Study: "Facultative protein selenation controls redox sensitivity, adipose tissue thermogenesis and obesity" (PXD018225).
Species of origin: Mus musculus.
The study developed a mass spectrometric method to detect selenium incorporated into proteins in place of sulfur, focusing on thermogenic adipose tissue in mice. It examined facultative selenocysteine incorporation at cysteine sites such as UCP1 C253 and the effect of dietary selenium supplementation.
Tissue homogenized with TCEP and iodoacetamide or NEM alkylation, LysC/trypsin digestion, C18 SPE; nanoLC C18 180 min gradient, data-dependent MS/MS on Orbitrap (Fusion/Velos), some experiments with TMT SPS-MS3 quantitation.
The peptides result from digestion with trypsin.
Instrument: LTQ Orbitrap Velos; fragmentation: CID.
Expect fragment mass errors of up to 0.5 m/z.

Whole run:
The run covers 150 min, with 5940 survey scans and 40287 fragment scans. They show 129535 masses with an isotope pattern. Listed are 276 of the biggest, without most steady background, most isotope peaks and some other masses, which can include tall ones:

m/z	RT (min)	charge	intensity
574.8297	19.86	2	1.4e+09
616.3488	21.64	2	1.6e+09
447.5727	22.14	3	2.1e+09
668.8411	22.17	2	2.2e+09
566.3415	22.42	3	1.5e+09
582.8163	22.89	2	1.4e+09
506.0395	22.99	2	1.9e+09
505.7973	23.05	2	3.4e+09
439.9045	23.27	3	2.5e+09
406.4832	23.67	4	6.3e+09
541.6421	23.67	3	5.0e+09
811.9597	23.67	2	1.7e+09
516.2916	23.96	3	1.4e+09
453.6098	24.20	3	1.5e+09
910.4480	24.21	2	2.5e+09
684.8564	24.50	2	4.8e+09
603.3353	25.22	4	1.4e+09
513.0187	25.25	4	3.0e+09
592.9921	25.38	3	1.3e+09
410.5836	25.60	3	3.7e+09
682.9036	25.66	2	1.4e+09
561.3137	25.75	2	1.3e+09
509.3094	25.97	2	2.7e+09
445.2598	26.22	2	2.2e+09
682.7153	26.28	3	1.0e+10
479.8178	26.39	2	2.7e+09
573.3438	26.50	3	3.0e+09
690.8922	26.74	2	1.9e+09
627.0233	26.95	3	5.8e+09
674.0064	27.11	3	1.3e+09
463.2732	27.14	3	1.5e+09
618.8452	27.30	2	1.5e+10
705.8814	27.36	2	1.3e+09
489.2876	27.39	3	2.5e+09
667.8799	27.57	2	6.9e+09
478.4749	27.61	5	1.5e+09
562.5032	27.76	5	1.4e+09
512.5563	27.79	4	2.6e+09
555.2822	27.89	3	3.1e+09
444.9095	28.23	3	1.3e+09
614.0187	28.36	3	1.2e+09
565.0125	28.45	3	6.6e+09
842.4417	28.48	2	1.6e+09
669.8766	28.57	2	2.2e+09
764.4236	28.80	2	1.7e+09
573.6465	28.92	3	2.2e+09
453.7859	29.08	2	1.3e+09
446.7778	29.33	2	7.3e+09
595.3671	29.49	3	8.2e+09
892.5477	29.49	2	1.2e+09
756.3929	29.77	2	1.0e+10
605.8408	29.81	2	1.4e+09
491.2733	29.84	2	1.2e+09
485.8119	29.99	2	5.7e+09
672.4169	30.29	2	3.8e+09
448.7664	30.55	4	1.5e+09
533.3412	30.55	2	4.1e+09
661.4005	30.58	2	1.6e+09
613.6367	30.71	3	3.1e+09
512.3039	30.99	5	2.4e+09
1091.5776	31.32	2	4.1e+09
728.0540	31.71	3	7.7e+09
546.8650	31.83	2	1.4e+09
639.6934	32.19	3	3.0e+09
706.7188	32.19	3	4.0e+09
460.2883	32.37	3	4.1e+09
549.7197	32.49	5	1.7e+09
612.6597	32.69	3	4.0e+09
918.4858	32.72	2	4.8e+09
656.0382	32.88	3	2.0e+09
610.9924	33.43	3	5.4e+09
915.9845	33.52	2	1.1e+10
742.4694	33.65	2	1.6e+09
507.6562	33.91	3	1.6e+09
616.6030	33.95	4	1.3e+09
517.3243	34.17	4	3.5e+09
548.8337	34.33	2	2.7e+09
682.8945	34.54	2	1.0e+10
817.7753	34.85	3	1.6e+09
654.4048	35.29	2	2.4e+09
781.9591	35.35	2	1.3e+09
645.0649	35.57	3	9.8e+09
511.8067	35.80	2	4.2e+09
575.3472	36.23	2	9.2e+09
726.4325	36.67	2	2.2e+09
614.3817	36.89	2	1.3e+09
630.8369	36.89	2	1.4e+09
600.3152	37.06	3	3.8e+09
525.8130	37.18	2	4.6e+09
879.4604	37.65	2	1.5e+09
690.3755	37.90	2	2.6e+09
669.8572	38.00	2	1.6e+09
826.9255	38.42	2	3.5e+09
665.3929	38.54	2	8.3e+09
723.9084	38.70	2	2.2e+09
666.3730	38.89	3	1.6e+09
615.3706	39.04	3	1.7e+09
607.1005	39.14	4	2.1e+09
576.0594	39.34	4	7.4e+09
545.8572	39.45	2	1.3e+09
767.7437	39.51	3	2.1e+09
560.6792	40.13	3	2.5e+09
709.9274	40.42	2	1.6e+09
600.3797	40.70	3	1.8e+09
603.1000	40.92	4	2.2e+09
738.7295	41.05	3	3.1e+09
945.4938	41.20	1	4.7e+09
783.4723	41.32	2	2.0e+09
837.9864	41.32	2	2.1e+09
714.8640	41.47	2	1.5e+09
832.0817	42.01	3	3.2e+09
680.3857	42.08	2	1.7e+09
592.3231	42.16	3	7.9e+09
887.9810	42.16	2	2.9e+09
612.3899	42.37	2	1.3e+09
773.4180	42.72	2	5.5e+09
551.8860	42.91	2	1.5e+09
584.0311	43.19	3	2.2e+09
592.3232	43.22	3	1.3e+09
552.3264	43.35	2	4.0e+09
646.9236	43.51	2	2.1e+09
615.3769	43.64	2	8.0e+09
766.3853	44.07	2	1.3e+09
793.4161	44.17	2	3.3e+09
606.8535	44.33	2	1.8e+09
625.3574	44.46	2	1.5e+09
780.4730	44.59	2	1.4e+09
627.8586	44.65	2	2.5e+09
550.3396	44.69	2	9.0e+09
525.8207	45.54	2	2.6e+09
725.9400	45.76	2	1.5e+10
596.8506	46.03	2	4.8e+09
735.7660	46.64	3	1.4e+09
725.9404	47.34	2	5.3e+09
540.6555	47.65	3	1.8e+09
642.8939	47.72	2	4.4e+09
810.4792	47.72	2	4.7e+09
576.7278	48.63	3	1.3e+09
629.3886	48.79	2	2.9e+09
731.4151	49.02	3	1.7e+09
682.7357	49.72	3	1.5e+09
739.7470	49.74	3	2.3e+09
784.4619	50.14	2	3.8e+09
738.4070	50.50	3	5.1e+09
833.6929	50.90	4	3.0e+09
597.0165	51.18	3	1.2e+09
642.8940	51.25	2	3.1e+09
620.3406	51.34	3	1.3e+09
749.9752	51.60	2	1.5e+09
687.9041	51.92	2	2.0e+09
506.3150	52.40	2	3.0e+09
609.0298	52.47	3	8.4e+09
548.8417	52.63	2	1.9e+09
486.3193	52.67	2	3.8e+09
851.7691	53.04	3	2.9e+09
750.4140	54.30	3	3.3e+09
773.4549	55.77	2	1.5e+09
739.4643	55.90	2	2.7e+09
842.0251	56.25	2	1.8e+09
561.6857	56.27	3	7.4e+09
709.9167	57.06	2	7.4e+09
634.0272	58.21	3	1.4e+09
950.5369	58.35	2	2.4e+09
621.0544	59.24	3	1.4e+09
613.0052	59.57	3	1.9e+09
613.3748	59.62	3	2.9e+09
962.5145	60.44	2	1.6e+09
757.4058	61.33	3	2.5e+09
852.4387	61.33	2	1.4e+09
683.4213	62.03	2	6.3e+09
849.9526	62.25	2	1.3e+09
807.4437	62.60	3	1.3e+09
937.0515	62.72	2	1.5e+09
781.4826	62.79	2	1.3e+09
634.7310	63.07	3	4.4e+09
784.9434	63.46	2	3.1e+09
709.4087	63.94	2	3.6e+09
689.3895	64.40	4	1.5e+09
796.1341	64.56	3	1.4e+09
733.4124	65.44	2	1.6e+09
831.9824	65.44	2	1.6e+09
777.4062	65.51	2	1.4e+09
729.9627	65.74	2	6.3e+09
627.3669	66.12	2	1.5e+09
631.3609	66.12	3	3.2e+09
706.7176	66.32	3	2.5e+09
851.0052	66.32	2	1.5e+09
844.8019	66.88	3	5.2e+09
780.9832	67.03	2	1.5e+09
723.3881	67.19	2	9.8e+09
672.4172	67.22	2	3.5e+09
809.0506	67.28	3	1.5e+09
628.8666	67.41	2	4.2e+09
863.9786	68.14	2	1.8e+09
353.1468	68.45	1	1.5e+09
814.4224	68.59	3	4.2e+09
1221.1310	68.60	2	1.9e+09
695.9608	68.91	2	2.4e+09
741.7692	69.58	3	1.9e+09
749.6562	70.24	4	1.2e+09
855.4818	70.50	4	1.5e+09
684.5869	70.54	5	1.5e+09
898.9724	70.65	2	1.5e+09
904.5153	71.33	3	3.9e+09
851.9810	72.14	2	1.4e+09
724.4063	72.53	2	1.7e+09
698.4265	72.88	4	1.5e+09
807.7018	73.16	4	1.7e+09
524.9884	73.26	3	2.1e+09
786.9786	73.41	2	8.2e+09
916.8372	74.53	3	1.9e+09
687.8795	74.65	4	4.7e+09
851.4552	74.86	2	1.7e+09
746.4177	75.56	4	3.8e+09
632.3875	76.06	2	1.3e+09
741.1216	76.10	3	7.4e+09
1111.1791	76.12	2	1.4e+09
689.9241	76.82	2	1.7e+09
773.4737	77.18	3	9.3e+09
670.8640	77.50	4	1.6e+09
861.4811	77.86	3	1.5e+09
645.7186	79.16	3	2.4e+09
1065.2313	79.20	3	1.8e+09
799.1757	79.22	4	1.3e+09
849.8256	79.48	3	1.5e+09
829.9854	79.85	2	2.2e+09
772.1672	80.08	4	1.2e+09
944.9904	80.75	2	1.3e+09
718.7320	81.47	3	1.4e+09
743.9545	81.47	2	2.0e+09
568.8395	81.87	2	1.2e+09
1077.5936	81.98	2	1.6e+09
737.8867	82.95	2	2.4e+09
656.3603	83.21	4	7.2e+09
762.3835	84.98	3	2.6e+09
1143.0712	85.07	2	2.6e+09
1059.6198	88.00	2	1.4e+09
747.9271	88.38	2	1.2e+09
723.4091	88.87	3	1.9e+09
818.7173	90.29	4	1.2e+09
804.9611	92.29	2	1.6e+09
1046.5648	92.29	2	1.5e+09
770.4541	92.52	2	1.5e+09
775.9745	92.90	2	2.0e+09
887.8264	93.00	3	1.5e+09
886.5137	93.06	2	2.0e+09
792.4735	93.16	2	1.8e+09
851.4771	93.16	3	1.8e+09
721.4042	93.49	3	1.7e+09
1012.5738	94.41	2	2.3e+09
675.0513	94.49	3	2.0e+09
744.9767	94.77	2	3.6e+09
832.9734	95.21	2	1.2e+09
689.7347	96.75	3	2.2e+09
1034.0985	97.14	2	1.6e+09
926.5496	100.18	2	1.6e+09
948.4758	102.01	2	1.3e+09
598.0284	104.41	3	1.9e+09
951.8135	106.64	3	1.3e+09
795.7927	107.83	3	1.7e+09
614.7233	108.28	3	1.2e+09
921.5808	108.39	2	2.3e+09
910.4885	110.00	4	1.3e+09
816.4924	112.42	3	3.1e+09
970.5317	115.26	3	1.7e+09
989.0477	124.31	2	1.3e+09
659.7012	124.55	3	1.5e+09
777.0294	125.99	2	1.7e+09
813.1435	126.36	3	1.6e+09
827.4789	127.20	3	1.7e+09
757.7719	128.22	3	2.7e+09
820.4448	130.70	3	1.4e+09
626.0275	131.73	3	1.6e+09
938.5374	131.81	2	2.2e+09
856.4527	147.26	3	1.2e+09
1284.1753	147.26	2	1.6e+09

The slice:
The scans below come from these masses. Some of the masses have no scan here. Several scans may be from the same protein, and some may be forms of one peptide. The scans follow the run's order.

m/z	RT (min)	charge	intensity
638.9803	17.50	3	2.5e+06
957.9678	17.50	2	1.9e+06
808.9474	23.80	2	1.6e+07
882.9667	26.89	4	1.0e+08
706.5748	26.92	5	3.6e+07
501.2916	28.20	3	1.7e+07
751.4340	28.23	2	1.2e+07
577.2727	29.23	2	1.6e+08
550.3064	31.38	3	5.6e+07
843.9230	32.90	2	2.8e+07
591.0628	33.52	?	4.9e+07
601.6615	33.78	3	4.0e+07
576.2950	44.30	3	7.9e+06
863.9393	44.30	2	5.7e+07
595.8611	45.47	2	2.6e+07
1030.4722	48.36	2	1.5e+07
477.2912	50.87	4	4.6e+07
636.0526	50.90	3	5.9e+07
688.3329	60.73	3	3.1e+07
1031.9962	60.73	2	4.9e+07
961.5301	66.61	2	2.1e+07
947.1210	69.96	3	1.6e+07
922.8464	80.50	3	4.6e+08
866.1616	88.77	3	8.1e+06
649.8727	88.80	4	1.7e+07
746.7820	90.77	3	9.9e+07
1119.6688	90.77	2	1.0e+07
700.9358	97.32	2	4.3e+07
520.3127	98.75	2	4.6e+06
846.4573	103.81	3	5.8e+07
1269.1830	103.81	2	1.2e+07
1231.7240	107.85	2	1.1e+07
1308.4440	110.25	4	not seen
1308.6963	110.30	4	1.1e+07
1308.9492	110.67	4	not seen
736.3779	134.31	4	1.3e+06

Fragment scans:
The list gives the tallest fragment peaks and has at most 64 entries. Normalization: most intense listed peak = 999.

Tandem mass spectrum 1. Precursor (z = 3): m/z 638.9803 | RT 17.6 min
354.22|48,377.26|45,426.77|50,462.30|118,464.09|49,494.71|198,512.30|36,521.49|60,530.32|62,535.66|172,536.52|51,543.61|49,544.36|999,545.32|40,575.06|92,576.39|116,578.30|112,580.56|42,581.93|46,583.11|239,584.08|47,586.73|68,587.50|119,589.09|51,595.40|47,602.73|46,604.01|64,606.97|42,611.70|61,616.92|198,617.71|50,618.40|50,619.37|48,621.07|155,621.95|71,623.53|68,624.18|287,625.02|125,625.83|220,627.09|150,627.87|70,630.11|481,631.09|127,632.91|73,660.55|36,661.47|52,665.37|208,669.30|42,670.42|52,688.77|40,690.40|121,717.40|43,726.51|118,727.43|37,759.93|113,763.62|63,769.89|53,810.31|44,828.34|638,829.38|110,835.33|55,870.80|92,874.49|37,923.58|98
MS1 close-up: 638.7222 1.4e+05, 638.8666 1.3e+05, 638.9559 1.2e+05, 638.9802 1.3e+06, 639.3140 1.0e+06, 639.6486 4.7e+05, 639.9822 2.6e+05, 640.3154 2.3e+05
Potential peptides:
  [TMT6plex]-STASPSNNVYSGGSMAR | 99%
Peak labels: {"544.36": "b9²⁺", "828.34": "y8", "625.83": "b10²⁺", "665.37": "y7", "616.92": "b10-H2O²⁺", "494.71": "b8²⁺", "726.51": "b13²⁺", "576.39": "b4", "578.30": "y6", "829.38": "y8 13C", "870.80": "b16²⁺", "670.42": "y13²⁺", "377.26": "y3", "874.49": "b7"}

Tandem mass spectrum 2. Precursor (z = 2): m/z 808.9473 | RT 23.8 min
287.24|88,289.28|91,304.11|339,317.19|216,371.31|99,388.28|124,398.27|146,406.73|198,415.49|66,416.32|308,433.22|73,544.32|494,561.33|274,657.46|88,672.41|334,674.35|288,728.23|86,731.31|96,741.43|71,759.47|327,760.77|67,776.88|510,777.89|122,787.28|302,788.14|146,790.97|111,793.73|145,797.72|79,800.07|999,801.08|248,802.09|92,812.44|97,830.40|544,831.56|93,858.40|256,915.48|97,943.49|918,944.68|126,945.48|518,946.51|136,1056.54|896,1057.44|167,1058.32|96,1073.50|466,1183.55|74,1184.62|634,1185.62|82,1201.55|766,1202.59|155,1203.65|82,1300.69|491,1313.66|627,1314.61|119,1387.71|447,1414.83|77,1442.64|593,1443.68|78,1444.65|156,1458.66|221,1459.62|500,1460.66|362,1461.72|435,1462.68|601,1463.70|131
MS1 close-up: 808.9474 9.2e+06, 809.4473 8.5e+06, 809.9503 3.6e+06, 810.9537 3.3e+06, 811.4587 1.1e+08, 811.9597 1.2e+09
Potential peptides:
  [TMT6plex]-SVQQSALLQEER | 99%
Peak labels: {"800.07": "p-H2O²⁺", "943.49": "b7", "1056.54": "b8", "1201.55": "y10", "1184.62": "b9", "1313.66": "b10", "1442.64": "b11", "830.40": "b6", "945.48": "y8", "544.32": "b3", "1300.69": "y11", "1073.50": "y9", "304.11": "y2", "672.41": "b4", "759.47": "b5", "416.32": "b2", "787.28": "y6", "674.35": "y5", "561.33": "y4", "858.40": "y7", "317.19": "b1", "1057.44": "b8 13C", "1202.59": "y10 13C", "398.27": "b2-H2O", "788.14": "y6 13C", "946.51": "y8 13C", "944.68": "b7 13C", "388.28": "a2", "1314.61": "b10 13C", "812.44": "b6-H2O", "915.48": "a7", "731.31": "a5", "831.56": "b6 13C", "289.28": "a1", "1185.62": "b9 13C", "1443.68": "b11 13C", "1414.83": "a11", "1183.55": "y10-H2O", "433.22": "y3", "741.43": "b5-H2O"}

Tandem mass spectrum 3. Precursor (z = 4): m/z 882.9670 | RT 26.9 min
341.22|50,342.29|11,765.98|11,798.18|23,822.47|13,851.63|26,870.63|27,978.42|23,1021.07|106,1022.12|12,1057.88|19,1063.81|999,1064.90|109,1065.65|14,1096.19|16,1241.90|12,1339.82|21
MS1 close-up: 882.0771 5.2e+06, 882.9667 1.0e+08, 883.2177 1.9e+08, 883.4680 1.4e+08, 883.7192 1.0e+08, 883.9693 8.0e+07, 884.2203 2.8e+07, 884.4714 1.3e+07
Potential peptides:
  [TMT6plex]-QHQDIPVPRPPGPRPAPPQQEGPPEQQPPQ | 90%
Peak labels: {"1063.81": "b27³⁺", "1021.07": "b26³⁺", "341.22": "y3", "870.63": "b22³⁺", "1339.82": "y25²⁺"}

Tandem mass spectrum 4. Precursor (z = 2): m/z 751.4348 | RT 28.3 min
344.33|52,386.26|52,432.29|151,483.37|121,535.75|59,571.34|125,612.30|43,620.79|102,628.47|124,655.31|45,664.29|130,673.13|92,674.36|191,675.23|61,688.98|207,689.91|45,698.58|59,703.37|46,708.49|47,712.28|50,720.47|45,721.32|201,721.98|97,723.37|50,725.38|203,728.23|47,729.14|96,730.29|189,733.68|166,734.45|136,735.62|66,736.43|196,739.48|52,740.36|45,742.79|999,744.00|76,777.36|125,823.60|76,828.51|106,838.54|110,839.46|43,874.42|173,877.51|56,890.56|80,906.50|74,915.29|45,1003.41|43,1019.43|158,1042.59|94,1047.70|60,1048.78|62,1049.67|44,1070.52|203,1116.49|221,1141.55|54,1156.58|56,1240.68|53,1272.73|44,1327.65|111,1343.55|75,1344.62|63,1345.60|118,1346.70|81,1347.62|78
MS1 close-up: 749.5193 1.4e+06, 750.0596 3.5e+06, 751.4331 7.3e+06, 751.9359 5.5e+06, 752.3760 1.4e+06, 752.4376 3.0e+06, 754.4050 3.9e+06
Potential peptides:
  [TMT6plex]-RLEAELEAVSR | 99%
Peak labels: {"742.79": "p-H2O²⁺", "1116.49": "y10", "1070.52": "b7", "674.36": "y6", "874.42": "y8", "432.29": "y4", "571.34": "b8²⁺", "628.47": "b3", "1327.65": "b10", "828.51": "b5", "620.79": "b9²⁺", "1042.59": "a7", "675.23": "y6 13C", "1141.55": "b8", "1240.68": "b9", "386.26": "b1", "1003.41": "y9"}

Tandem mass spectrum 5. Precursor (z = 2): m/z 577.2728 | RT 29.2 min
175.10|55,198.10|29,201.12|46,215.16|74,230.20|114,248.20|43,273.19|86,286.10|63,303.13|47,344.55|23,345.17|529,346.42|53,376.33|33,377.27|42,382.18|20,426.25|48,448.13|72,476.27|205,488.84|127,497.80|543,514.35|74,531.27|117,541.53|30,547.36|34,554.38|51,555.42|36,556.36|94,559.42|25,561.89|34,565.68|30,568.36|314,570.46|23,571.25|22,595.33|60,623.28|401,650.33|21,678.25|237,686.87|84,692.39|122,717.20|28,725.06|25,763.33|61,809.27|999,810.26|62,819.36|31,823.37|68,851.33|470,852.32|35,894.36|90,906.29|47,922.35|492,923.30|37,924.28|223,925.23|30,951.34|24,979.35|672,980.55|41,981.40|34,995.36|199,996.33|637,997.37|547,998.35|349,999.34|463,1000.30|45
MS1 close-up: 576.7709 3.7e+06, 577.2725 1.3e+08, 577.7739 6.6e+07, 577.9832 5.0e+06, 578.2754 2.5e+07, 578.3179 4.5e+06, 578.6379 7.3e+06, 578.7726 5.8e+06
Potential peptides:
  [TMT6plex]-DMFC[Nethylmaleimide]AGR | 99%
Peak labels: {"809.27": "y6", "979.35": "b6", "345.17": "b1", "922.35": "b5", "851.33": "b4", "623.28": "b3", "568.36": "p-H2O²⁺", "678.25": "y5", "476.27": "b2", "531.27": "y4", "894.36": "a5", "215.16": "y2-NH3", "448.13": "a2", "823.37": "a4", "286.10": "y3-NH3", "810.26": "y6 13C", "595.33": "a3", "175.10": "y1", "303.13": "y3", "980.55": "b6 13C", "923.30": "b5 13C", "852.32": "b4 13C"}

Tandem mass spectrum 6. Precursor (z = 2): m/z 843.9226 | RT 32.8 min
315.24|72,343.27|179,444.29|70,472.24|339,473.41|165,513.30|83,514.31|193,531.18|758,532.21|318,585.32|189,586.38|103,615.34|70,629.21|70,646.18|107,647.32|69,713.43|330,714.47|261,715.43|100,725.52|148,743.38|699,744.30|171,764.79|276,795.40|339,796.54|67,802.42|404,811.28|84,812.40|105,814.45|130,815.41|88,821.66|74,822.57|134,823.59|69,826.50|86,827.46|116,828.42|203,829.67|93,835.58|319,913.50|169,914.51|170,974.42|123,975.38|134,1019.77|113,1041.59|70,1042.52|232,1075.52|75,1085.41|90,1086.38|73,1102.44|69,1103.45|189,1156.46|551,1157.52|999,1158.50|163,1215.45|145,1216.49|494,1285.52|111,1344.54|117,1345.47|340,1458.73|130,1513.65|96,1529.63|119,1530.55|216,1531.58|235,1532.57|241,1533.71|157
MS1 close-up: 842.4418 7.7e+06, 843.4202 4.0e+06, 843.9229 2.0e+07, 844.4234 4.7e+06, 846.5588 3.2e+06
Potential peptides:
  [TMT6plex]-LELQEAQDQC[Nethylmaleimide]R | 99%
Peak labels: {"531.18": "y3", "1156.46": "b8", "472.24": "b2", "713.43": "b4", "532.21": "y3 13C", "585.32": "b3", "343.27": "b1", "913.50": "b6", "1215.45": "y9", "814.45": "a5", "974.42": "y7", "1344.54": "y10", "646.18": "y4", "1085.41": "y8-NH3", "1086.38": "y8-NH3 13C", "315.24": "a1", "629.21": "y4-NH3", "1041.59": "b7", "444.29": "a2", "1102.44": "y8"}

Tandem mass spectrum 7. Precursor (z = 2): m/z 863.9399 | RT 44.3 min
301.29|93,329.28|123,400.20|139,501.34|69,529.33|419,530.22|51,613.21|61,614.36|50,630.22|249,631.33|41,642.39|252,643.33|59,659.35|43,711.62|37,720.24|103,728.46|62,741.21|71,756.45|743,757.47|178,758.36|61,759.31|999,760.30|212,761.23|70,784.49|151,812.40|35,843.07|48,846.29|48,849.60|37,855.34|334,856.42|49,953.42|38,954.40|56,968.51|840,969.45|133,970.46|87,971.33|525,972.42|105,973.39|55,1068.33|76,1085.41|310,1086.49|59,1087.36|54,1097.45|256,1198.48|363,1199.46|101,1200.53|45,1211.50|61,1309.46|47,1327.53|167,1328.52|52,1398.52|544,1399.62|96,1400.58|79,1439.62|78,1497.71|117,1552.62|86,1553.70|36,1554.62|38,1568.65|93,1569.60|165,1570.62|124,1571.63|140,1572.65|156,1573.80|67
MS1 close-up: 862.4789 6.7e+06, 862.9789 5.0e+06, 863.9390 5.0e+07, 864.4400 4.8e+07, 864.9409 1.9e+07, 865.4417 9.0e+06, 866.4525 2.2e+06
Potential peptides:
  [TMT6plex]-VAELNPDENC[Nethylmaleimide]IR | 99%
Peak labels: {"759.31": "y5", "968.51": "b7", "756.45": "b5", "1398.52": "y11", "971.33": "y7", "529.33": "b3", "1198.48": "y9", "855.34": "p-H2O²⁺", "1085.41": "y8", "1097.45": "b8", "642.39": "b4", "630.22": "y4", "760.30": "y5 13C", "757.47": "b5 13C", "1327.53": "y10", "400.20": "b2", "969.45": "b7 13C", "329.28": "b1", "972.42": "y7 13C", "1199.46": "y9 13C", "1399.62": "y11 13C", "301.29": "a1", "1552.62": "b11", "1439.62": "b10", "1068.33": "y8-NH3", "741.21": "y5-H2O", "501.34": "a3", "728.46": "a5", "613.21": "y4-NH3", "1211.50": "b9", "1086.49": "y8 13C", "643.33": "b4 13C", "954.40": "y7-NH3", "1328.52": "y10 13C", "530.22": "b3 13C", "1309.46": "y10-H2O", "631.33": "y4 13C", "953.42": "y7-H2O", "1553.70": "b11 13C"}

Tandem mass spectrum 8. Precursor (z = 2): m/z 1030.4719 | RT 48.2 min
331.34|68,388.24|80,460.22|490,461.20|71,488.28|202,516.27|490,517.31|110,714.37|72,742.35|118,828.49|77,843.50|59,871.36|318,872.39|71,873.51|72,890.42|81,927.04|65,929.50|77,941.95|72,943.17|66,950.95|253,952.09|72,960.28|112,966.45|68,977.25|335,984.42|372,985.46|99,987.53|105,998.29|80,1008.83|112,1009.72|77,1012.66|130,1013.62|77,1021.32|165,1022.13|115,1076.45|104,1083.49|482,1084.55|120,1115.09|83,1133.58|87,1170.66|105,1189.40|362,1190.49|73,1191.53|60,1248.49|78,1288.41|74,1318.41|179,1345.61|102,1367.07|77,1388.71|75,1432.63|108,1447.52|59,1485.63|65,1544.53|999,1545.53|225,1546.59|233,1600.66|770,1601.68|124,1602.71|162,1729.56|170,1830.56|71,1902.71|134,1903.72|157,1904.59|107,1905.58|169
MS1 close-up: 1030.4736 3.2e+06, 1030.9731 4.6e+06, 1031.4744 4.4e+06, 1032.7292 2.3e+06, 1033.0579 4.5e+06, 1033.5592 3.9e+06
Potential peptides:
  [TMT6plex]-TGQPEELVSC[Nethylmaleimide]SDC[Nethylmaleimide]GR | 99%
Peak labels: {"1544.53": "y12", "1600.66": "b12", "460.22": "y3", "516.27": "b3", "1083.49": "b8", "984.42": "b7", "1189.40": "y9", "977.25": "y7", "871.36": "b6", "1545.53": "y12 13C", "488.28": "a3", "1318.41": "y10", "1729.56": "y14", "1021.32": "p-H2O²⁺", "1601.68": "b12 13C", "1084.55": "b8 13C", "742.35": "b5", "960.28": "y7-NH3", "517.31": "b3 13C", "1170.66": "b9", "1076.45": "y8", "985.46": "b7 13C", "890.42": "y6", "388.24": "b2", "1190.49": "y9 13C", "714.37": "a5", "872.39": "b6 13C", "461.20": "y3 13C", "966.45": "b7-H2O", "1485.63": "b11", "1447.52": "y11"}

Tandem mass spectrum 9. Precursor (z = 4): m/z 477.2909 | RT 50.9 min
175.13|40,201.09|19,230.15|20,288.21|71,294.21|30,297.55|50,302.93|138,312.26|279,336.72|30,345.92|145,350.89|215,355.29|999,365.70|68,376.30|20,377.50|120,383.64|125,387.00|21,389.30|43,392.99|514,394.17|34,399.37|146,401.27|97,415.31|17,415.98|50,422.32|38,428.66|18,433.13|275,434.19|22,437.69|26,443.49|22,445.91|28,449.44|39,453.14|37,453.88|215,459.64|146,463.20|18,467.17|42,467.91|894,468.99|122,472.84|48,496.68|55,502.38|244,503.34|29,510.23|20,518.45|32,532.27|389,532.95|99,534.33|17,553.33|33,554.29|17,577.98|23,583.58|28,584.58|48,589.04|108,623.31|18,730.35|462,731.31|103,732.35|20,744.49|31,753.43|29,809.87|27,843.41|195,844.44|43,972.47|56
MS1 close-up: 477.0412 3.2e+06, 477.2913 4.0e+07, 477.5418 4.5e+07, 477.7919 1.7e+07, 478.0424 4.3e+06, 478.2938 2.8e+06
Potential peptides:
  [TMT6plex]-K[TMT6plex]LPHELC[Nethylmaleimide]TLIR | 99%
Peak labels: {"355.29": "b5³⁺", "467.91": "b4²⁺", "392.99": "b6³⁺", "730.35": "y5", "532.27": "b5²⁺", "502.38": "y4", "350.89": "b2²⁺", "843.41": "y6", "399.37": "b3²⁺", "589.04": "b6²⁺", "731.31": "y5 13C", "401.27": "y3", "288.21": "y2", "365.70": "y5²⁺", "972.47": "y7", "844.44": "y6 13C", "175.13": "y1", "422.32": "y6²⁺", "294.21": "b1²⁺", "753.43": "b8²⁺", "503.34": "y4 13C", "809.87": "b9²⁺"}

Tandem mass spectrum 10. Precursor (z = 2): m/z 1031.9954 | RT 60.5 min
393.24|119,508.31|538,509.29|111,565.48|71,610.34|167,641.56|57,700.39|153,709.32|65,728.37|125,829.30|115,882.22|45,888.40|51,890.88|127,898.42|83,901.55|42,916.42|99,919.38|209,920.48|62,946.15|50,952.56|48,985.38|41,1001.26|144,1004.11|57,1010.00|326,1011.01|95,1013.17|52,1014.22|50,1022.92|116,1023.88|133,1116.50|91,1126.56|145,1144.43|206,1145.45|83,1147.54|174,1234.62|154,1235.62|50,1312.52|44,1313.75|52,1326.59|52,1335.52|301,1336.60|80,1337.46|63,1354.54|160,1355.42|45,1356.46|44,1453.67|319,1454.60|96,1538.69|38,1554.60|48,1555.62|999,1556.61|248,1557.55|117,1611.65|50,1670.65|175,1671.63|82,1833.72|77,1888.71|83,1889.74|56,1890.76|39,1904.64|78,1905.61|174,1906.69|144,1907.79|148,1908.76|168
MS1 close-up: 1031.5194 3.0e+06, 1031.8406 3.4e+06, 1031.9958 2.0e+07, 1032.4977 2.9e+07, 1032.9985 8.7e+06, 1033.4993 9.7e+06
Potential peptides:
  [TMT6plex]-YDGYTSC[Nethylmaleimide]PLVTGYNR | 99%
Peak labels: {"1555.62": "y13", "508.31": "b2", "1453.67": "b10", "1335.52": "y11", "1556.61": "y13 13C", "919.38": "y8", "1144.43": "b7", "1670.65": "y14", "1147.54": "y9", "610.34": "y5", "1354.54": "b9", "1234.62": "y10", "700.39": "a4", "1126.56": "b7-H2O", "1023.88": "p-NH3²⁺", "728.37": "b4", "393.24": "b1", "1022.92": "p-H2O²⁺", "829.30": "b5", "916.42": "b6", "1454.60": "b10 13C", "1116.50": "a7", "898.42": "b6-H2O", "1145.45": "b7 13C", "1888.71": "b14", "1671.63": "y14 13C", "709.32": "y6", "920.48": "y8 13C", "1889.74": "b14 13C", "1326.59": "a9", "888.40": "a6", "1611.65": "b12", "1235.62": "y10 13C", "1554.60": "b11", "1355.42": "b9 13C", "901.55": "y8-H2O", "1538.69": "y13-NH3"}

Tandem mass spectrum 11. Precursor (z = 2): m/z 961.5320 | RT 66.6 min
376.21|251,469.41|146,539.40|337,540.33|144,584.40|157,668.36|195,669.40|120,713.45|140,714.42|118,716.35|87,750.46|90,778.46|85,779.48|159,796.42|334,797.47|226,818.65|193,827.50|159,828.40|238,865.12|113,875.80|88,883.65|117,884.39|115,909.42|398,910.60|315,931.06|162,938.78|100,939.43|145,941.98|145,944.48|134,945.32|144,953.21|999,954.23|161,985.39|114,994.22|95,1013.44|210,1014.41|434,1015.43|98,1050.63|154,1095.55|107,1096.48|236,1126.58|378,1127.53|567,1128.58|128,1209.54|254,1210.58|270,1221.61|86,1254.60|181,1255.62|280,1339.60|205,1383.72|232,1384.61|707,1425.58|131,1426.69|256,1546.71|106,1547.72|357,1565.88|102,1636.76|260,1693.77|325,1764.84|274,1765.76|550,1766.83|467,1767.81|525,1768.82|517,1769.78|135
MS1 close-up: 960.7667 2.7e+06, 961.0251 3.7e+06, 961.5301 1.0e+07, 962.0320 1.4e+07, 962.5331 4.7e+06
Potential peptides:
  [TMT6plex]-GPLSENWIQEYK[TMT6plex] | 99%
Peak labels: {"909.42": "y5", "1126.58": "b8", "539.40": "y2", "796.42": "y4", "1209.54": "y7", "376.21": "y1", "1383.72": "b10", "1013.44": "b7", "668.36": "y3", "818.65": "y11²⁺", "1254.60": "b9", "779.48": "y4-NH3", "827.50": "b6", "584.40": "b4", "469.41": "a3", "540.33": "y2 13C", "713.45": "b5 or y9²⁺", "1425.58": "y9", "1095.55": "y6", "1546.71": "b11", "778.46": "y4-H2O"}

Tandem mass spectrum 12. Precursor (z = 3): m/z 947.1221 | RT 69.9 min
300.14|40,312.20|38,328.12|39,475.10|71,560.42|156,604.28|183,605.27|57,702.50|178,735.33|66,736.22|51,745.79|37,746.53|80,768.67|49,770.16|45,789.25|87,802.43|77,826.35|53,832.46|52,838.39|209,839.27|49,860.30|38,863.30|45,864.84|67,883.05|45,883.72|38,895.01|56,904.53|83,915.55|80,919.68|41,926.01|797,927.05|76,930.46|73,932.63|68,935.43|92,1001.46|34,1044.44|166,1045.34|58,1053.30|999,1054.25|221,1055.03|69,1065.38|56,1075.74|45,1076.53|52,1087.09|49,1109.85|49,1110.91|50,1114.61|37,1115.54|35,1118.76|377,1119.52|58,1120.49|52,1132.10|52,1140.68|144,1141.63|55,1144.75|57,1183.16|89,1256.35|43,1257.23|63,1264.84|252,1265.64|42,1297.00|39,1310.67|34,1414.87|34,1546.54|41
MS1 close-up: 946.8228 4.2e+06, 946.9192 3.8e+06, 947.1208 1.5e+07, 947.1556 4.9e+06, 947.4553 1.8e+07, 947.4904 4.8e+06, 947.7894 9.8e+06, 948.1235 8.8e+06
Potential peptides:
  C[Nethylmaleimide]VFEMPNENDK[TMT6plex]LNDM[Oxidation]EPSK[TMT6plex] | 99%
Peak labels: {"1053.30": "y14²⁺", "1118.76": "y15²⁺", "838.39": "y17³⁺", "604.28": "b4", "702.50": "y14³⁺", "1044.44": "y14-H2O²⁺ or y14-NH3²⁺", "560.42": "y3", "1140.68": "b16²⁺", "1183.16": "y16²⁺", "789.25": "y16³⁺", "475.10": "b3", "735.33": "b5", "605.27": "b4 13C", "832.46": "b6", "768.67": "y9²⁺", "883.05": "y11²⁺", "300.14": "a2", "328.12": "b2"}

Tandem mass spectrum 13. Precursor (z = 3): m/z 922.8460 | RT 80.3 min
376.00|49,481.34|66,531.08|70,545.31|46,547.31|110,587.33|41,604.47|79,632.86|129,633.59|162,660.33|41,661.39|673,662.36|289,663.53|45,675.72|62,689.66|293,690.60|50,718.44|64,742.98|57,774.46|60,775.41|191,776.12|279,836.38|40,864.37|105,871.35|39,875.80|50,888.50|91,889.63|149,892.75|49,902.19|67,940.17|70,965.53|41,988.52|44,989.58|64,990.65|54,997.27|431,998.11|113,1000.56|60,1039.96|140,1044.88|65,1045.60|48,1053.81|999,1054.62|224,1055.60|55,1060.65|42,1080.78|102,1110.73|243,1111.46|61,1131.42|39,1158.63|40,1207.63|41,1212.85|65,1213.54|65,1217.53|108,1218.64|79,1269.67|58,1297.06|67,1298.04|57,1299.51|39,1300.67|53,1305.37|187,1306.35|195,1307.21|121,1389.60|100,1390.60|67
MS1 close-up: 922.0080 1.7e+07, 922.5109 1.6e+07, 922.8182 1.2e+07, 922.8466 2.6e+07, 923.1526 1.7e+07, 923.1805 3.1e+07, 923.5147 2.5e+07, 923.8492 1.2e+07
Potential peptides:
  [TMT6plex]-K[TMT6plex]YPNVFGIGDC[Nethylmaleimide]TNLPTSK[TMT6plex] | 99%
Peak labels: {"1053.81": "b14²⁺", "661.39": "y4", "997.27": "b13²⁺", "689.66": "b8²⁺", "662.36": "y4 13C", "775.41": "b10²⁺", "889.63": "b11²⁺", "632.86": "b7²⁺", "547.31": "y3-NH3", "1217.53": "y8", "1389.60": "y10", "888.50": "y6", "604.47": "b6²⁺", "1218.64": "y8 13C", "940.17": "b12²⁺", "1390.60": "y10 13C", "481.34": "b4²⁺", "989.58": "y7", "774.46": "y5", "1060.65": "b5", "587.33": "b1", "1207.63": "b6"}

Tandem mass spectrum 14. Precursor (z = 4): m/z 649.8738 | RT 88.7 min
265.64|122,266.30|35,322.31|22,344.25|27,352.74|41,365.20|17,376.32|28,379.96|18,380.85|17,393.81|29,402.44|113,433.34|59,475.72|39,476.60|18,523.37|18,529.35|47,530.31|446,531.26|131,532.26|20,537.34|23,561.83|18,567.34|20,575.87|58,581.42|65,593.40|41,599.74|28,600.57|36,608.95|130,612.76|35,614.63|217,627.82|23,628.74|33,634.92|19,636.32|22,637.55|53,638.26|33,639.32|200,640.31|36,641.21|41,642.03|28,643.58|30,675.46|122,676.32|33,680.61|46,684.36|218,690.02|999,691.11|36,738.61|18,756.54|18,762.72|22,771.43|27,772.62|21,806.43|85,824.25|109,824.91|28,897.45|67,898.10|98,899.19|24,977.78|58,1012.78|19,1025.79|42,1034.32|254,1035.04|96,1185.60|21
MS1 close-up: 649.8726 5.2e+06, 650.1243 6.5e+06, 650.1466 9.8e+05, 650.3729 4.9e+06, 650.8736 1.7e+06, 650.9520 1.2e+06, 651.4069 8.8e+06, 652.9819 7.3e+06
Potential peptides:
  [TMT6plex]-ELGTLLETHTSSNEVLIGPK[TMT6plex] | 85%
  something unlisted | 15%
Peak labels: {"690.02": "y17³⁺", "530.31": "y3", "1034.32": "b17²⁺", "531.26": "y3 13C", "265.64": "y3²⁺ or b3²⁺", "1035.04": "y17²⁺", "806.43": "y13²⁺", "977.78": "b16²⁺", "529.35": "b3", "593.40": "y9²⁺", "643.58": "y4", "376.32": "y1", "322.31": "y4²⁺", "1185.60": "y9", "756.54": "y5"}

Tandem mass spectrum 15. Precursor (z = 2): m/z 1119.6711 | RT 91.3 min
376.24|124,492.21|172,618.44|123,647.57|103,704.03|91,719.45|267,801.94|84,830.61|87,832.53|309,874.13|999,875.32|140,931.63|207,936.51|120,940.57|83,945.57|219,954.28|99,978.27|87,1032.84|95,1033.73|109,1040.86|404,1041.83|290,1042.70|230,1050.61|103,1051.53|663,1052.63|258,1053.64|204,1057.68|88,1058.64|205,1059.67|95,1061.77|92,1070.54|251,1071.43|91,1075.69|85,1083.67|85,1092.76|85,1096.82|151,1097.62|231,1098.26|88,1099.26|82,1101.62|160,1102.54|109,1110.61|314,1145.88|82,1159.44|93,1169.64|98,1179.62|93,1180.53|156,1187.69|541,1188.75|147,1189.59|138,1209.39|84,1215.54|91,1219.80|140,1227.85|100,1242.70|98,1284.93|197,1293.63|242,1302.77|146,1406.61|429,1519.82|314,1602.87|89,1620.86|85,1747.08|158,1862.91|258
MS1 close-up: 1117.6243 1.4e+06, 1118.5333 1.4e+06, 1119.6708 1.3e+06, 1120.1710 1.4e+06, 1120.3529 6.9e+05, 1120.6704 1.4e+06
Potential peptides:
  [TMT6plex]-FDSK[TMT6plex]DEILLTLEK[TMT6plex] | 99%
Peak labels: {"874.13": "y11²⁺", "1051.53": "b5", "1187.69": "y8", "1406.61": "b8", "1110.61": "p-H2O²⁺", "1519.82": "b9", "832.53": "y5", "719.45": "y4", "1862.91": "b12", "1052.63": "b5 13C", "1293.63": "b7", "945.57": "y6", "931.63": "y12²⁺", "1058.64": "y7", "492.21": "b2", "1747.08": "y11", "1180.53": "b6", "1188.75": "y8 13C", "1302.77": "y9", "376.24": "y1", "618.44": "y3", "936.51": "b4", "1169.64": "y8-H2O", "1059.67": "y7 13C", "704.03": "b8²⁺", "1602.87": "b10-H2O", "830.61": "y10²⁺", "1620.86": "b10"}

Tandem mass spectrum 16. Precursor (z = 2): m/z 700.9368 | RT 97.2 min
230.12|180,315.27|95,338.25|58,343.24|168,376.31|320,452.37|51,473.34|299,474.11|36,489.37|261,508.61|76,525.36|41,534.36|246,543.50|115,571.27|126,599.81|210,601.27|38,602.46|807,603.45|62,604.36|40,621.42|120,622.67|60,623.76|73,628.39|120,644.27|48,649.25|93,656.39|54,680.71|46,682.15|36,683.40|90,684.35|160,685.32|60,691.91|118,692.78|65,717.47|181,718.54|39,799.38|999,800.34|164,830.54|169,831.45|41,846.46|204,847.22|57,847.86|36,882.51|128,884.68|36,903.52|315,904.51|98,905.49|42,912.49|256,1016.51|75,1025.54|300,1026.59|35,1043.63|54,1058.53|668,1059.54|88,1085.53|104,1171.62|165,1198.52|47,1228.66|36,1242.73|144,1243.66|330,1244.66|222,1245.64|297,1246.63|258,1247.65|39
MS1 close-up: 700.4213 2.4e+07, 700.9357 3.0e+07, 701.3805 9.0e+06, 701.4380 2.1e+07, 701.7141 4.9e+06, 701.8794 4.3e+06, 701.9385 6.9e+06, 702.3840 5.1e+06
Potential peptides:
  [TMT6plex]-IC[Nethylmaleimide]LDILK[TMT6plex] | 50%
  [TMT6plex]-LC[Nethylmaleimide]LDLLK[TMT6plex] | 50%
Peak labels, assuming the first: {"799.38": "b4", "602.46": "y3", "1058.53": "y6", "376.31": "y1", "1025.54": "b6", "489.37": "y2", "912.49": "b5", "717.47": "y4", "830.54": "y5", "343.24": "b1", "800.34": "b4 13C", "684.35": "b3", "571.27": "b2", "691.91": "p-H2O²⁺", "315.27": "a1", "1059.54": "y6 13C", "603.45": "y3 13C", "685.32": "b3 13C", "656.39": "a3", "831.45": "y5 13C", "718.54": "y4 13C", "1026.59": "b6 13C"}

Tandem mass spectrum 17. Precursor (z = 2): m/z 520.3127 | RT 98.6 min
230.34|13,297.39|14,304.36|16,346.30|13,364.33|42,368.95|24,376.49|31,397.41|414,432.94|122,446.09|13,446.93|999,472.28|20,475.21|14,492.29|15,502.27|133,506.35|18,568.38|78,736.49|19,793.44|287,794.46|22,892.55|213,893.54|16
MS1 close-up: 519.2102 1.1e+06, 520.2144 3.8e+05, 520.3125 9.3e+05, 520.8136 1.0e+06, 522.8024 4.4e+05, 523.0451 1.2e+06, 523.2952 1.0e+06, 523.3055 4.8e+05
Potential peptides: unknown

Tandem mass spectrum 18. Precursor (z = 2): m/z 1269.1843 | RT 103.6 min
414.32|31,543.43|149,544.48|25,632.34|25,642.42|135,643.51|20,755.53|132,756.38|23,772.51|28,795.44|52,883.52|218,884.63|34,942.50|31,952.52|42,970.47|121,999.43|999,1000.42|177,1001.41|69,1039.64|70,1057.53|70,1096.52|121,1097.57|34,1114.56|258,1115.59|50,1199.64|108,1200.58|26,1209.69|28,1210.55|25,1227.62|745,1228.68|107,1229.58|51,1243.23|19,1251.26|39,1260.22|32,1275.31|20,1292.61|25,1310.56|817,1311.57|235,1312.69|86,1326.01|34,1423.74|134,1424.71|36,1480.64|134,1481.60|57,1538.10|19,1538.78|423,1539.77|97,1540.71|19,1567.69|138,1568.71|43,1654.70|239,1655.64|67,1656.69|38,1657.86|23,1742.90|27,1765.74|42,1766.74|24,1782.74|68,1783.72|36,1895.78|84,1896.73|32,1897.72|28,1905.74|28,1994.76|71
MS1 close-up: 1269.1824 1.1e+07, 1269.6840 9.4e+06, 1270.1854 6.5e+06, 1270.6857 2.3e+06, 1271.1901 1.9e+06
Potential peptides:
  [TMT6plex]-AIEVLQSSGLPVDGFYTQEVR | 99%
Peak labels: {"999.43": "y8", "1310.56": "y11", "1227.62": "b10", "1538.78": "b13", "1114.56": "b9", "1654.70": "y15", "1311.57": "y11 13C", "883.52": "b6", "1000.42": "y8 13C", "543.43": "b3", "1567.69": "y14", "642.42": "b4", "1480.64": "y13", "1423.74": "b12 or y12", "755.53": "b5", "1096.52": "b9-H2O", "970.47": "b7", "1199.64": "a10", "1228.68": "b10 13C", "1539.77": "b13 13C", "1895.78": "y17", "1039.64": "b8-H2O", "1057.53": "b8", "1782.74": "y16", "1655.64": "y15 13C", "1481.60": "y13 13C", "795.44": "y6", "1115.59": "b9 13C", "1568.71": "y14 13C", "952.52": "b7-H2O", "1765.74": "y16-NH3", "1783.72": "y16 13C", "884.63": "b6 13C", "1260.22": "p-H2O²⁺", "1896.73": "y17 13C", "414.32": "b2", "1209.69": "b10-H2O", "1742.90": "b15", "632.34": "y5", "544.48": "b3 13C", "1292.61": "y11-H2O", "1766.74": "y16-NH3 13C", "756.38": "b5 13C", "643.51": "b4 13C"}

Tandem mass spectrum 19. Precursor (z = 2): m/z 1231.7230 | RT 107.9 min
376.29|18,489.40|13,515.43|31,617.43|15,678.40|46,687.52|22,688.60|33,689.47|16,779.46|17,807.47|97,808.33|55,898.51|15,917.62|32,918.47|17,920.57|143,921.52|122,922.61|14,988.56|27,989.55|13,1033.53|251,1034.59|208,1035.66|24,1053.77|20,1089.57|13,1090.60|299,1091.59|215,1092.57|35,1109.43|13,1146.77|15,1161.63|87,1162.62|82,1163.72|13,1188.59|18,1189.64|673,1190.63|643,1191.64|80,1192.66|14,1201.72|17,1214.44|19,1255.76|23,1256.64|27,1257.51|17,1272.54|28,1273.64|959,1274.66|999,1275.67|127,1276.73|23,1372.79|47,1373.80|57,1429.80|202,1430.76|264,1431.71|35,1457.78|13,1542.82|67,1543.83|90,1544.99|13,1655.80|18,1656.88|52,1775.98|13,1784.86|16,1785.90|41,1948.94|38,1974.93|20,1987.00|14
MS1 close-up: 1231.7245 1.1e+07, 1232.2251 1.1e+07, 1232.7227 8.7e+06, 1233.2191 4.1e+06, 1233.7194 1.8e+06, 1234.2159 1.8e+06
Potential peptides:
  [TMT6plex]-TALYELLGVPSTATQAQIK[TMT6plex] | 99%
Peak labels: {"1273.64": "y10", "1189.64": "b9", "1090.60": "b8", "1033.53": "b7", "1091.59": "b8 13C", "1034.59": "b7 13C", "1429.80": "y12", "920.57": "b6", "807.47": "b5", "1161.63": "a9", "1542.82": "y13", "1373.80": "b11", "808.33": "b5 13C", "1372.79": "y11", "678.40": "b4", "688.60": "y4", "917.62": "y6", "515.43": "b3", "1256.64": "y10-NH3", "988.56": "y7", "1255.76": "y10-H2O", "376.29": "y1", "918.47": "y6 13C", "1257.51": "y10-NH3 13C", "689.47": "y4 13C", "617.43": "y3", "989.55": "y7 13C", "489.40": "y2"}

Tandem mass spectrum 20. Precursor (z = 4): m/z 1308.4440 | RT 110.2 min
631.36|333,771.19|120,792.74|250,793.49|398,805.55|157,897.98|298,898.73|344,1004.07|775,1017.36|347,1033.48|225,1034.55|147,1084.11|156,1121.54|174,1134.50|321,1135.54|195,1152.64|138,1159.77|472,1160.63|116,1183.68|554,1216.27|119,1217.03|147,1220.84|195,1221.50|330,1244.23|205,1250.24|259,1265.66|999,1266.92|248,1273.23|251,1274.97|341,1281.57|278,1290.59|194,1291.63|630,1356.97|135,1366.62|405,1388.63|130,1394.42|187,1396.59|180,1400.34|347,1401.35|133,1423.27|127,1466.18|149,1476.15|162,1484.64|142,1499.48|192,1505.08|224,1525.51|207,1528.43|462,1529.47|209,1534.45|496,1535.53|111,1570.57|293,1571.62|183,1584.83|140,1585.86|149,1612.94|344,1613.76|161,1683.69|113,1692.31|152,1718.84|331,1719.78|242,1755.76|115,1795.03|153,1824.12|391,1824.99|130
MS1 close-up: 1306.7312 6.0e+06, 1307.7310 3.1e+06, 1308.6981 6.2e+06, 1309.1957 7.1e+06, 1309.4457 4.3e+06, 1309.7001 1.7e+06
Potential peptides:
  [TMT6plex]-LLEK[TMT6plex]NEGITQPLPDSPK[TMT6plex]PMGTDQAIDALSSDFTC[Nethylmaleimide]SSPTGK[TMT6plex] | 90%
Peak labels: {"1004.07": "b14²⁺", "1534.45": "b36³⁺", "1159.77": "b26³⁺", "1366.62": "b32³⁺", "1824.12": "y30²⁺", "1400.34": "b33³⁺", "1017.36": "b22³⁺", "1612.94": "y26²⁺", "1274.97": "b17²⁺", "631.36": "y4", "1718.84": "y28²⁺", "1134.50": "y8", "897.98": "b12²⁺", "1570.57": "y12", "1281.57": "y9", "1250.24": "b29³⁺", "1033.48": "y7", "1525.51": "b22²⁺", "1135.54": "y8 13C", "1571.62": "y12 13C", "1396.59": "y10", "1121.54": "b25³⁺", "1476.15": "b34³⁺", "805.55": "y6", "1795.03": "b12", "1585.86": "b10 13C", "1034.55": "y7 13C", "1584.83": "b10", "1683.69": "y13"}

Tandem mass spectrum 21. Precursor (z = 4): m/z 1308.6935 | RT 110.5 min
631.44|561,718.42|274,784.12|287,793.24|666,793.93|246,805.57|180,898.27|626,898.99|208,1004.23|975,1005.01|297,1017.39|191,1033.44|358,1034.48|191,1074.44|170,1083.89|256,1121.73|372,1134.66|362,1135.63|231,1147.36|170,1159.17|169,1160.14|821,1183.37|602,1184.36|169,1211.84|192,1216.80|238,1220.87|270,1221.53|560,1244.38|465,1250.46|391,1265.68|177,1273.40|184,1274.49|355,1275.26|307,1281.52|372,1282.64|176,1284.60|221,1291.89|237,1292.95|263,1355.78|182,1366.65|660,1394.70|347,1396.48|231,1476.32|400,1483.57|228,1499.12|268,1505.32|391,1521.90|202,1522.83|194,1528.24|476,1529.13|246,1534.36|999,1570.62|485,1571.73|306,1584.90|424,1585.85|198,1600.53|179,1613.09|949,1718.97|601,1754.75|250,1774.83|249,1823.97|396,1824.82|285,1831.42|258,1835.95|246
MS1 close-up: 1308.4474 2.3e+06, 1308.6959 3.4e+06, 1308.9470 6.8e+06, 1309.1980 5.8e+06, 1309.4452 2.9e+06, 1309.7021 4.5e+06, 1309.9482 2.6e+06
Potential peptides:
  [TMT6plex]-LLEK[TMT6plex]NEGITQPLPDSPK[TMT6plex]PMGTDQAIDALSSDFTC[Nethylmaleimide]SSPTGK[TMT6plex] at M+1 | 65%
  [TMT6plex]-LLEK[TMT6plex]N[Deamidated]EGITQPLPDSPK[TMT6plex]PMGTDQAIDALSSDFTC[Nethylmaleimide]SSPTGK[TMT6plex] | 10%
  [TMT6plex]-LLEK[TMT6plex]NEGITQ[Deamidated]PLPDSPK[TMT6plex]PMGTDQAIDALSSDFTC[Nethylmaleimide]SSPTGK[TMT6plex] | 10%
  something unlisted | 15%
Peak labels, assuming the first: {"1534.36": "b36³⁺", "1004.23": "b14²⁺", "1613.09": "y26²⁺", "793.24": "b10²⁺", "1366.65": "b32³⁺", "898.27": "b12²⁺", "1183.37": "b27³⁺", "1718.97": "y28²⁺", "631.44": "y4", "1570.62": "y12", "1584.90": "b10", "1476.32": "b34³⁺", "1823.97": "y30²⁺", "1505.32": "b35³⁺", "1281.52": "y9", "1134.66": "y8", "1033.44": "y7", "1571.73": "y12 13C", "718.42": "y5", "1831.42": "b28²⁺", "1083.89": "b24³⁺", "1754.75": "y14", "1774.83": "b27²⁺", "1135.63": "y8 13C", "1396.48": "y10", "1483.57": "y11", "1284.60": "y22-H2O²⁺", "1585.85": "b10 13C", "1034.48": "y7 13C", "1017.39": "b22³⁺", "1355.78": "b8", "805.57": "y6", "1282.64": "y9 13C"}

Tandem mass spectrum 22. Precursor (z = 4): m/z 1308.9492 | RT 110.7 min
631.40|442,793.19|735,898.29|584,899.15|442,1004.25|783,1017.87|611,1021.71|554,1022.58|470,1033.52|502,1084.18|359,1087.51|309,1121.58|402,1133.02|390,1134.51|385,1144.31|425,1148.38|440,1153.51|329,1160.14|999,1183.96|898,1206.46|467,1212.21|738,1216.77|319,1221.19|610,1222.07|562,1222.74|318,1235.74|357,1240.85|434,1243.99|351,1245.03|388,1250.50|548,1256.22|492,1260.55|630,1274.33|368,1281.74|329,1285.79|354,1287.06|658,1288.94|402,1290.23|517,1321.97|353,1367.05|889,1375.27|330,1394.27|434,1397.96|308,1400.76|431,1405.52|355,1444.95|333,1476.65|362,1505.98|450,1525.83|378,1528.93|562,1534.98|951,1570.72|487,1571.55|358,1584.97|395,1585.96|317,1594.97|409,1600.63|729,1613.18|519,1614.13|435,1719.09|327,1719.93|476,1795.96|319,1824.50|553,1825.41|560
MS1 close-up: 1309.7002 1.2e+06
Potential peptides:
  [TMT6plex]-LLEK[TMT6plex]NEGITQPLPDSPK[TMT6plex]PMGTDQAIDALSSDFTC[Nethylmaleimide]SSPTGK[TMT6plex] at M+2 | 70%
  [TMT6plex]-LLEK[TMT6plex]N[Deamidated]EGITQPLPDSPK[TMT6plex]PMGTDQAIDALSSDFTC[Nethylmaleimide]SSPTGK[TMT6plex] at M+1 | 15%
  something unlisted | 15%
Peak labels, assuming the first: {"1004.25": "b14²⁺", "793.19": "b10²⁺", "898.29": "b12²⁺", "1613.18": "y26²⁺", "1033.52": "y7", "1570.72": "y12", "631.40": "y4", "1584.97": "b10", "1134.51": "y8", "1525.83": "b22²⁺", "1571.55": "y12 13C", "1281.74": "y9", "1719.09": "y28²⁺", "1585.96": "b10 13C"}

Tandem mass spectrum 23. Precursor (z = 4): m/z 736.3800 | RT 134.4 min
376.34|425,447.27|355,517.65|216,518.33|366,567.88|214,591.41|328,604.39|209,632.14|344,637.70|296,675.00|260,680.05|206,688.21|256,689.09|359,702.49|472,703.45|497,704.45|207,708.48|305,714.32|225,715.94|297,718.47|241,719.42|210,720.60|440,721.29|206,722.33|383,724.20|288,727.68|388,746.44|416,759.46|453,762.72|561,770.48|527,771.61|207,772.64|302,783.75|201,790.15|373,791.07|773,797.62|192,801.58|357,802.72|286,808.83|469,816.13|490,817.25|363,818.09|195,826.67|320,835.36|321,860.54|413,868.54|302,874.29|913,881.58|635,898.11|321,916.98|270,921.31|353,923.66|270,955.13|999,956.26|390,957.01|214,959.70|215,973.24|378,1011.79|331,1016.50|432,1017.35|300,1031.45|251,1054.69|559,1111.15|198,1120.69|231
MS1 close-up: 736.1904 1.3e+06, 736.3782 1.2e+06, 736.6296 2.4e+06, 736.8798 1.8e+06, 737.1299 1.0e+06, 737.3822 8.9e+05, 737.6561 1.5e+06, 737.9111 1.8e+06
Potential peptides:
  [TMT6plex]-TQLMSMLM[Oxidation]MNLESRPVIFEDVGR | 95%
Peak labels: {"955.13": "y16²⁺", "881.58": "y15²⁺", "1054.69": "b16²⁺", "770.48": "b11²⁺", "703.45": "b4", "816.13": "y14²⁺", "702.49": "y12²⁺", "722.33": "y6", "1011.79": "y17²⁺", "835.36": "y7", "637.70": "y11²⁺", "675.00": "y17³⁺", "1031.45": "y9", "718.47": "y18³⁺", "1120.69": "y19²⁺", "704.45": "b4 13C", "1111.15": "b17²⁺"}

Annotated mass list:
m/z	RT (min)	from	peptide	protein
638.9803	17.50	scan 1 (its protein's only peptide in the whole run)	[TMT6plex]-STASPSNNVYSGGSMAR	Mark1 (rests on one peptide)
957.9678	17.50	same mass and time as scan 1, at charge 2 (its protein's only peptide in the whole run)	[TMT6plex]-STASPSNNVYSGGSMAR	Mark1 (rests on one peptide)
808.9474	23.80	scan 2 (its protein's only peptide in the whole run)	[TMT6plex]-SVQQSALLQEER	Slc35e4 (rests on one peptide)
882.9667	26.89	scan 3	[TMT6plex]-QHQDIPVPRPPGPRPAPPQQEGPPEQQPPQ	Sel1l
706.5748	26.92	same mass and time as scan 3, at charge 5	[TMT6plex]-QHQDIPVPRPPGPRPAPPQQEGPPEQQPPQ	Sel1l
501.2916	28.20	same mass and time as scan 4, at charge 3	[TMT6plex]-RLEAELEAVSR	Clip2
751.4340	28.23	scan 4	[TMT6plex]-RLEAELEAVSR	Clip2
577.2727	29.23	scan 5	[TMT6plex]-DMFC[Nethylmaleimide]AGR	Cct7
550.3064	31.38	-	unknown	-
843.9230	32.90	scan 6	[TMT6plex]-LELQEAQDQC[Nethylmaleimide]R	Clip2
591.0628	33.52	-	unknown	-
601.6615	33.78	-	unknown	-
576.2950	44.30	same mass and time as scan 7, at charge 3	[TMT6plex]-VAELNPDENC[Nethylmaleimide]IR	Sqor
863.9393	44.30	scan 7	[TMT6plex]-VAELNPDENC[Nethylmaleimide]IR	Sqor
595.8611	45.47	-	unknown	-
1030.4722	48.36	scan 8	[TMT6plex]-TGQPEELVSC[Nethylmaleimide]SDC[Nethylmaleimide]GR	Dpf2
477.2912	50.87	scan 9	[TMT6plex]-K[TMT6plex]LPHELC[Nethylmaleimide]TLIR	Pmpca
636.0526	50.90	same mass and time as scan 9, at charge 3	[TMT6plex]-K[TMT6plex]LPHELC[Nethylmaleimide]TLIR	Pmpca
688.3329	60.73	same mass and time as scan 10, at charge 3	[TMT6plex]-YDGYTSC[Nethylmaleimide]PLVTGYNR	Sqor
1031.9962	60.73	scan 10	[TMT6plex]-YDGYTSC[Nethylmaleimide]PLVTGYNR	Sqor
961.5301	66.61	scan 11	[TMT6plex]-GPLSENWIQEYK[TMT6plex]	Pitpnm2
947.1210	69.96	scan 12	C[Nethylmaleimide]VFEMPNENDK[TMT6plex]LNDM[Oxidation]EPSK[TMT6plex]	Vapa
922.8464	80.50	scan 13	[TMT6plex]-K[TMT6plex]YPNVFGIGDC[Nethylmaleimide]TNLPTSK[TMT6plex]	Sqor
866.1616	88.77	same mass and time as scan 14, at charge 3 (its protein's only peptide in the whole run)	[TMT6plex]-ELGTLLETHTSSNEVLIGPK[TMT6plex]	Rbm48 (rests on one peptide)
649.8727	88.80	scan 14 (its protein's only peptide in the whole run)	[TMT6plex]-ELGTLLETHTSSNEVLIGPK[TMT6plex]	Rbm48 (rests on one peptide)
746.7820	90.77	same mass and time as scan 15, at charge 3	[TMT6plex]-FDSK[TMT6plex]DEILLTLEK[TMT6plex]	Pmpca
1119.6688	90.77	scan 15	[TMT6plex]-FDSK[TMT6plex]DEILLTLEK[TMT6plex]	Pmpca
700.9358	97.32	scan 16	[TMT6plex]-IC[Nethylmaleimide]LDILK[TMT6plex] (I or L uncertain)	Dpf2 (or a close relative)
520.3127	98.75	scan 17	unknown	-
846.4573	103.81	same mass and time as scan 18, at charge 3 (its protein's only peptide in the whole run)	[TMT6plex]-AIEVLQSSGLPVDGFYTQEVR	Ntpcr (rests on one peptide)
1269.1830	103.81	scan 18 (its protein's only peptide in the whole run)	[TMT6plex]-AIEVLQSSGLPVDGFYTQEVR	Ntpcr (rests on one peptide)
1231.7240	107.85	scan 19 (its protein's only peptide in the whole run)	[TMT6plex]-TALYELLGVPSTATQAQIK[TMT6plex]	Dnajc30 (rests on one peptide)
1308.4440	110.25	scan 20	[TMT6plex]-LLEK[TMT6plex]NEGITQPLPDSPK[TMT6plex]PMGTDQAIDALSSDFTC[Nethylmaleimide]SSPTGK[TMT6plex]	Cast
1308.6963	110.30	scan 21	[TMT6plex]-LLEK[TMT6plex]NEGITQPLPDSPK[TMT6plex]PMGTDQAIDALSSDFTC[Nethylmaleimide]SSPTGK[TMT6plex] at M+1 (modification uncertain)	Cast
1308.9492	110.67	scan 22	[TMT6plex]-LLEK[TMT6plex]NEGITQPLPDSPK[TMT6plex]PMGTDQAIDALSSDFTC[Nethylmaleimide]SSPTGK[TMT6plex] at M+2 (uncertain)	Cast
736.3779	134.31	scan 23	[TMT6plex]-TQLMSMLM[Oxidation]MNLESRPVIFEDVGR	Pmpca

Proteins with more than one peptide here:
- Scans 4 and 6: 2 peptides of CAP-Gly domain-containing linker protein 2 (Clip2, Q9Z0H8). These scans cover residues 717-727 and 877-887 of its 1047 residues.
- Scans 7, 10 and 13: 3 peptides of Sulfide:quinone oxidoreductase, mitochondrial (Sqor, Q9R112). These scans cover residues 118-129, 327-344 and 373-387 of its 450 residues.
- Scans 8 and 16: 2 peptides of Zinc finger protein ubi-d4 (Dpf2, Q61103). These scans cover residues 286-300 and 373-379 of its 391 residues. 1 of the peptides could also come from a close relative.
- Scans 9, 15 and 23: 3 peptides of Mitochondrial-processing peptidase subunit alpha (Pmpca, Q9DC61). These scans cover residues 122-134, 428-450 and 459-469 of its 524 residues.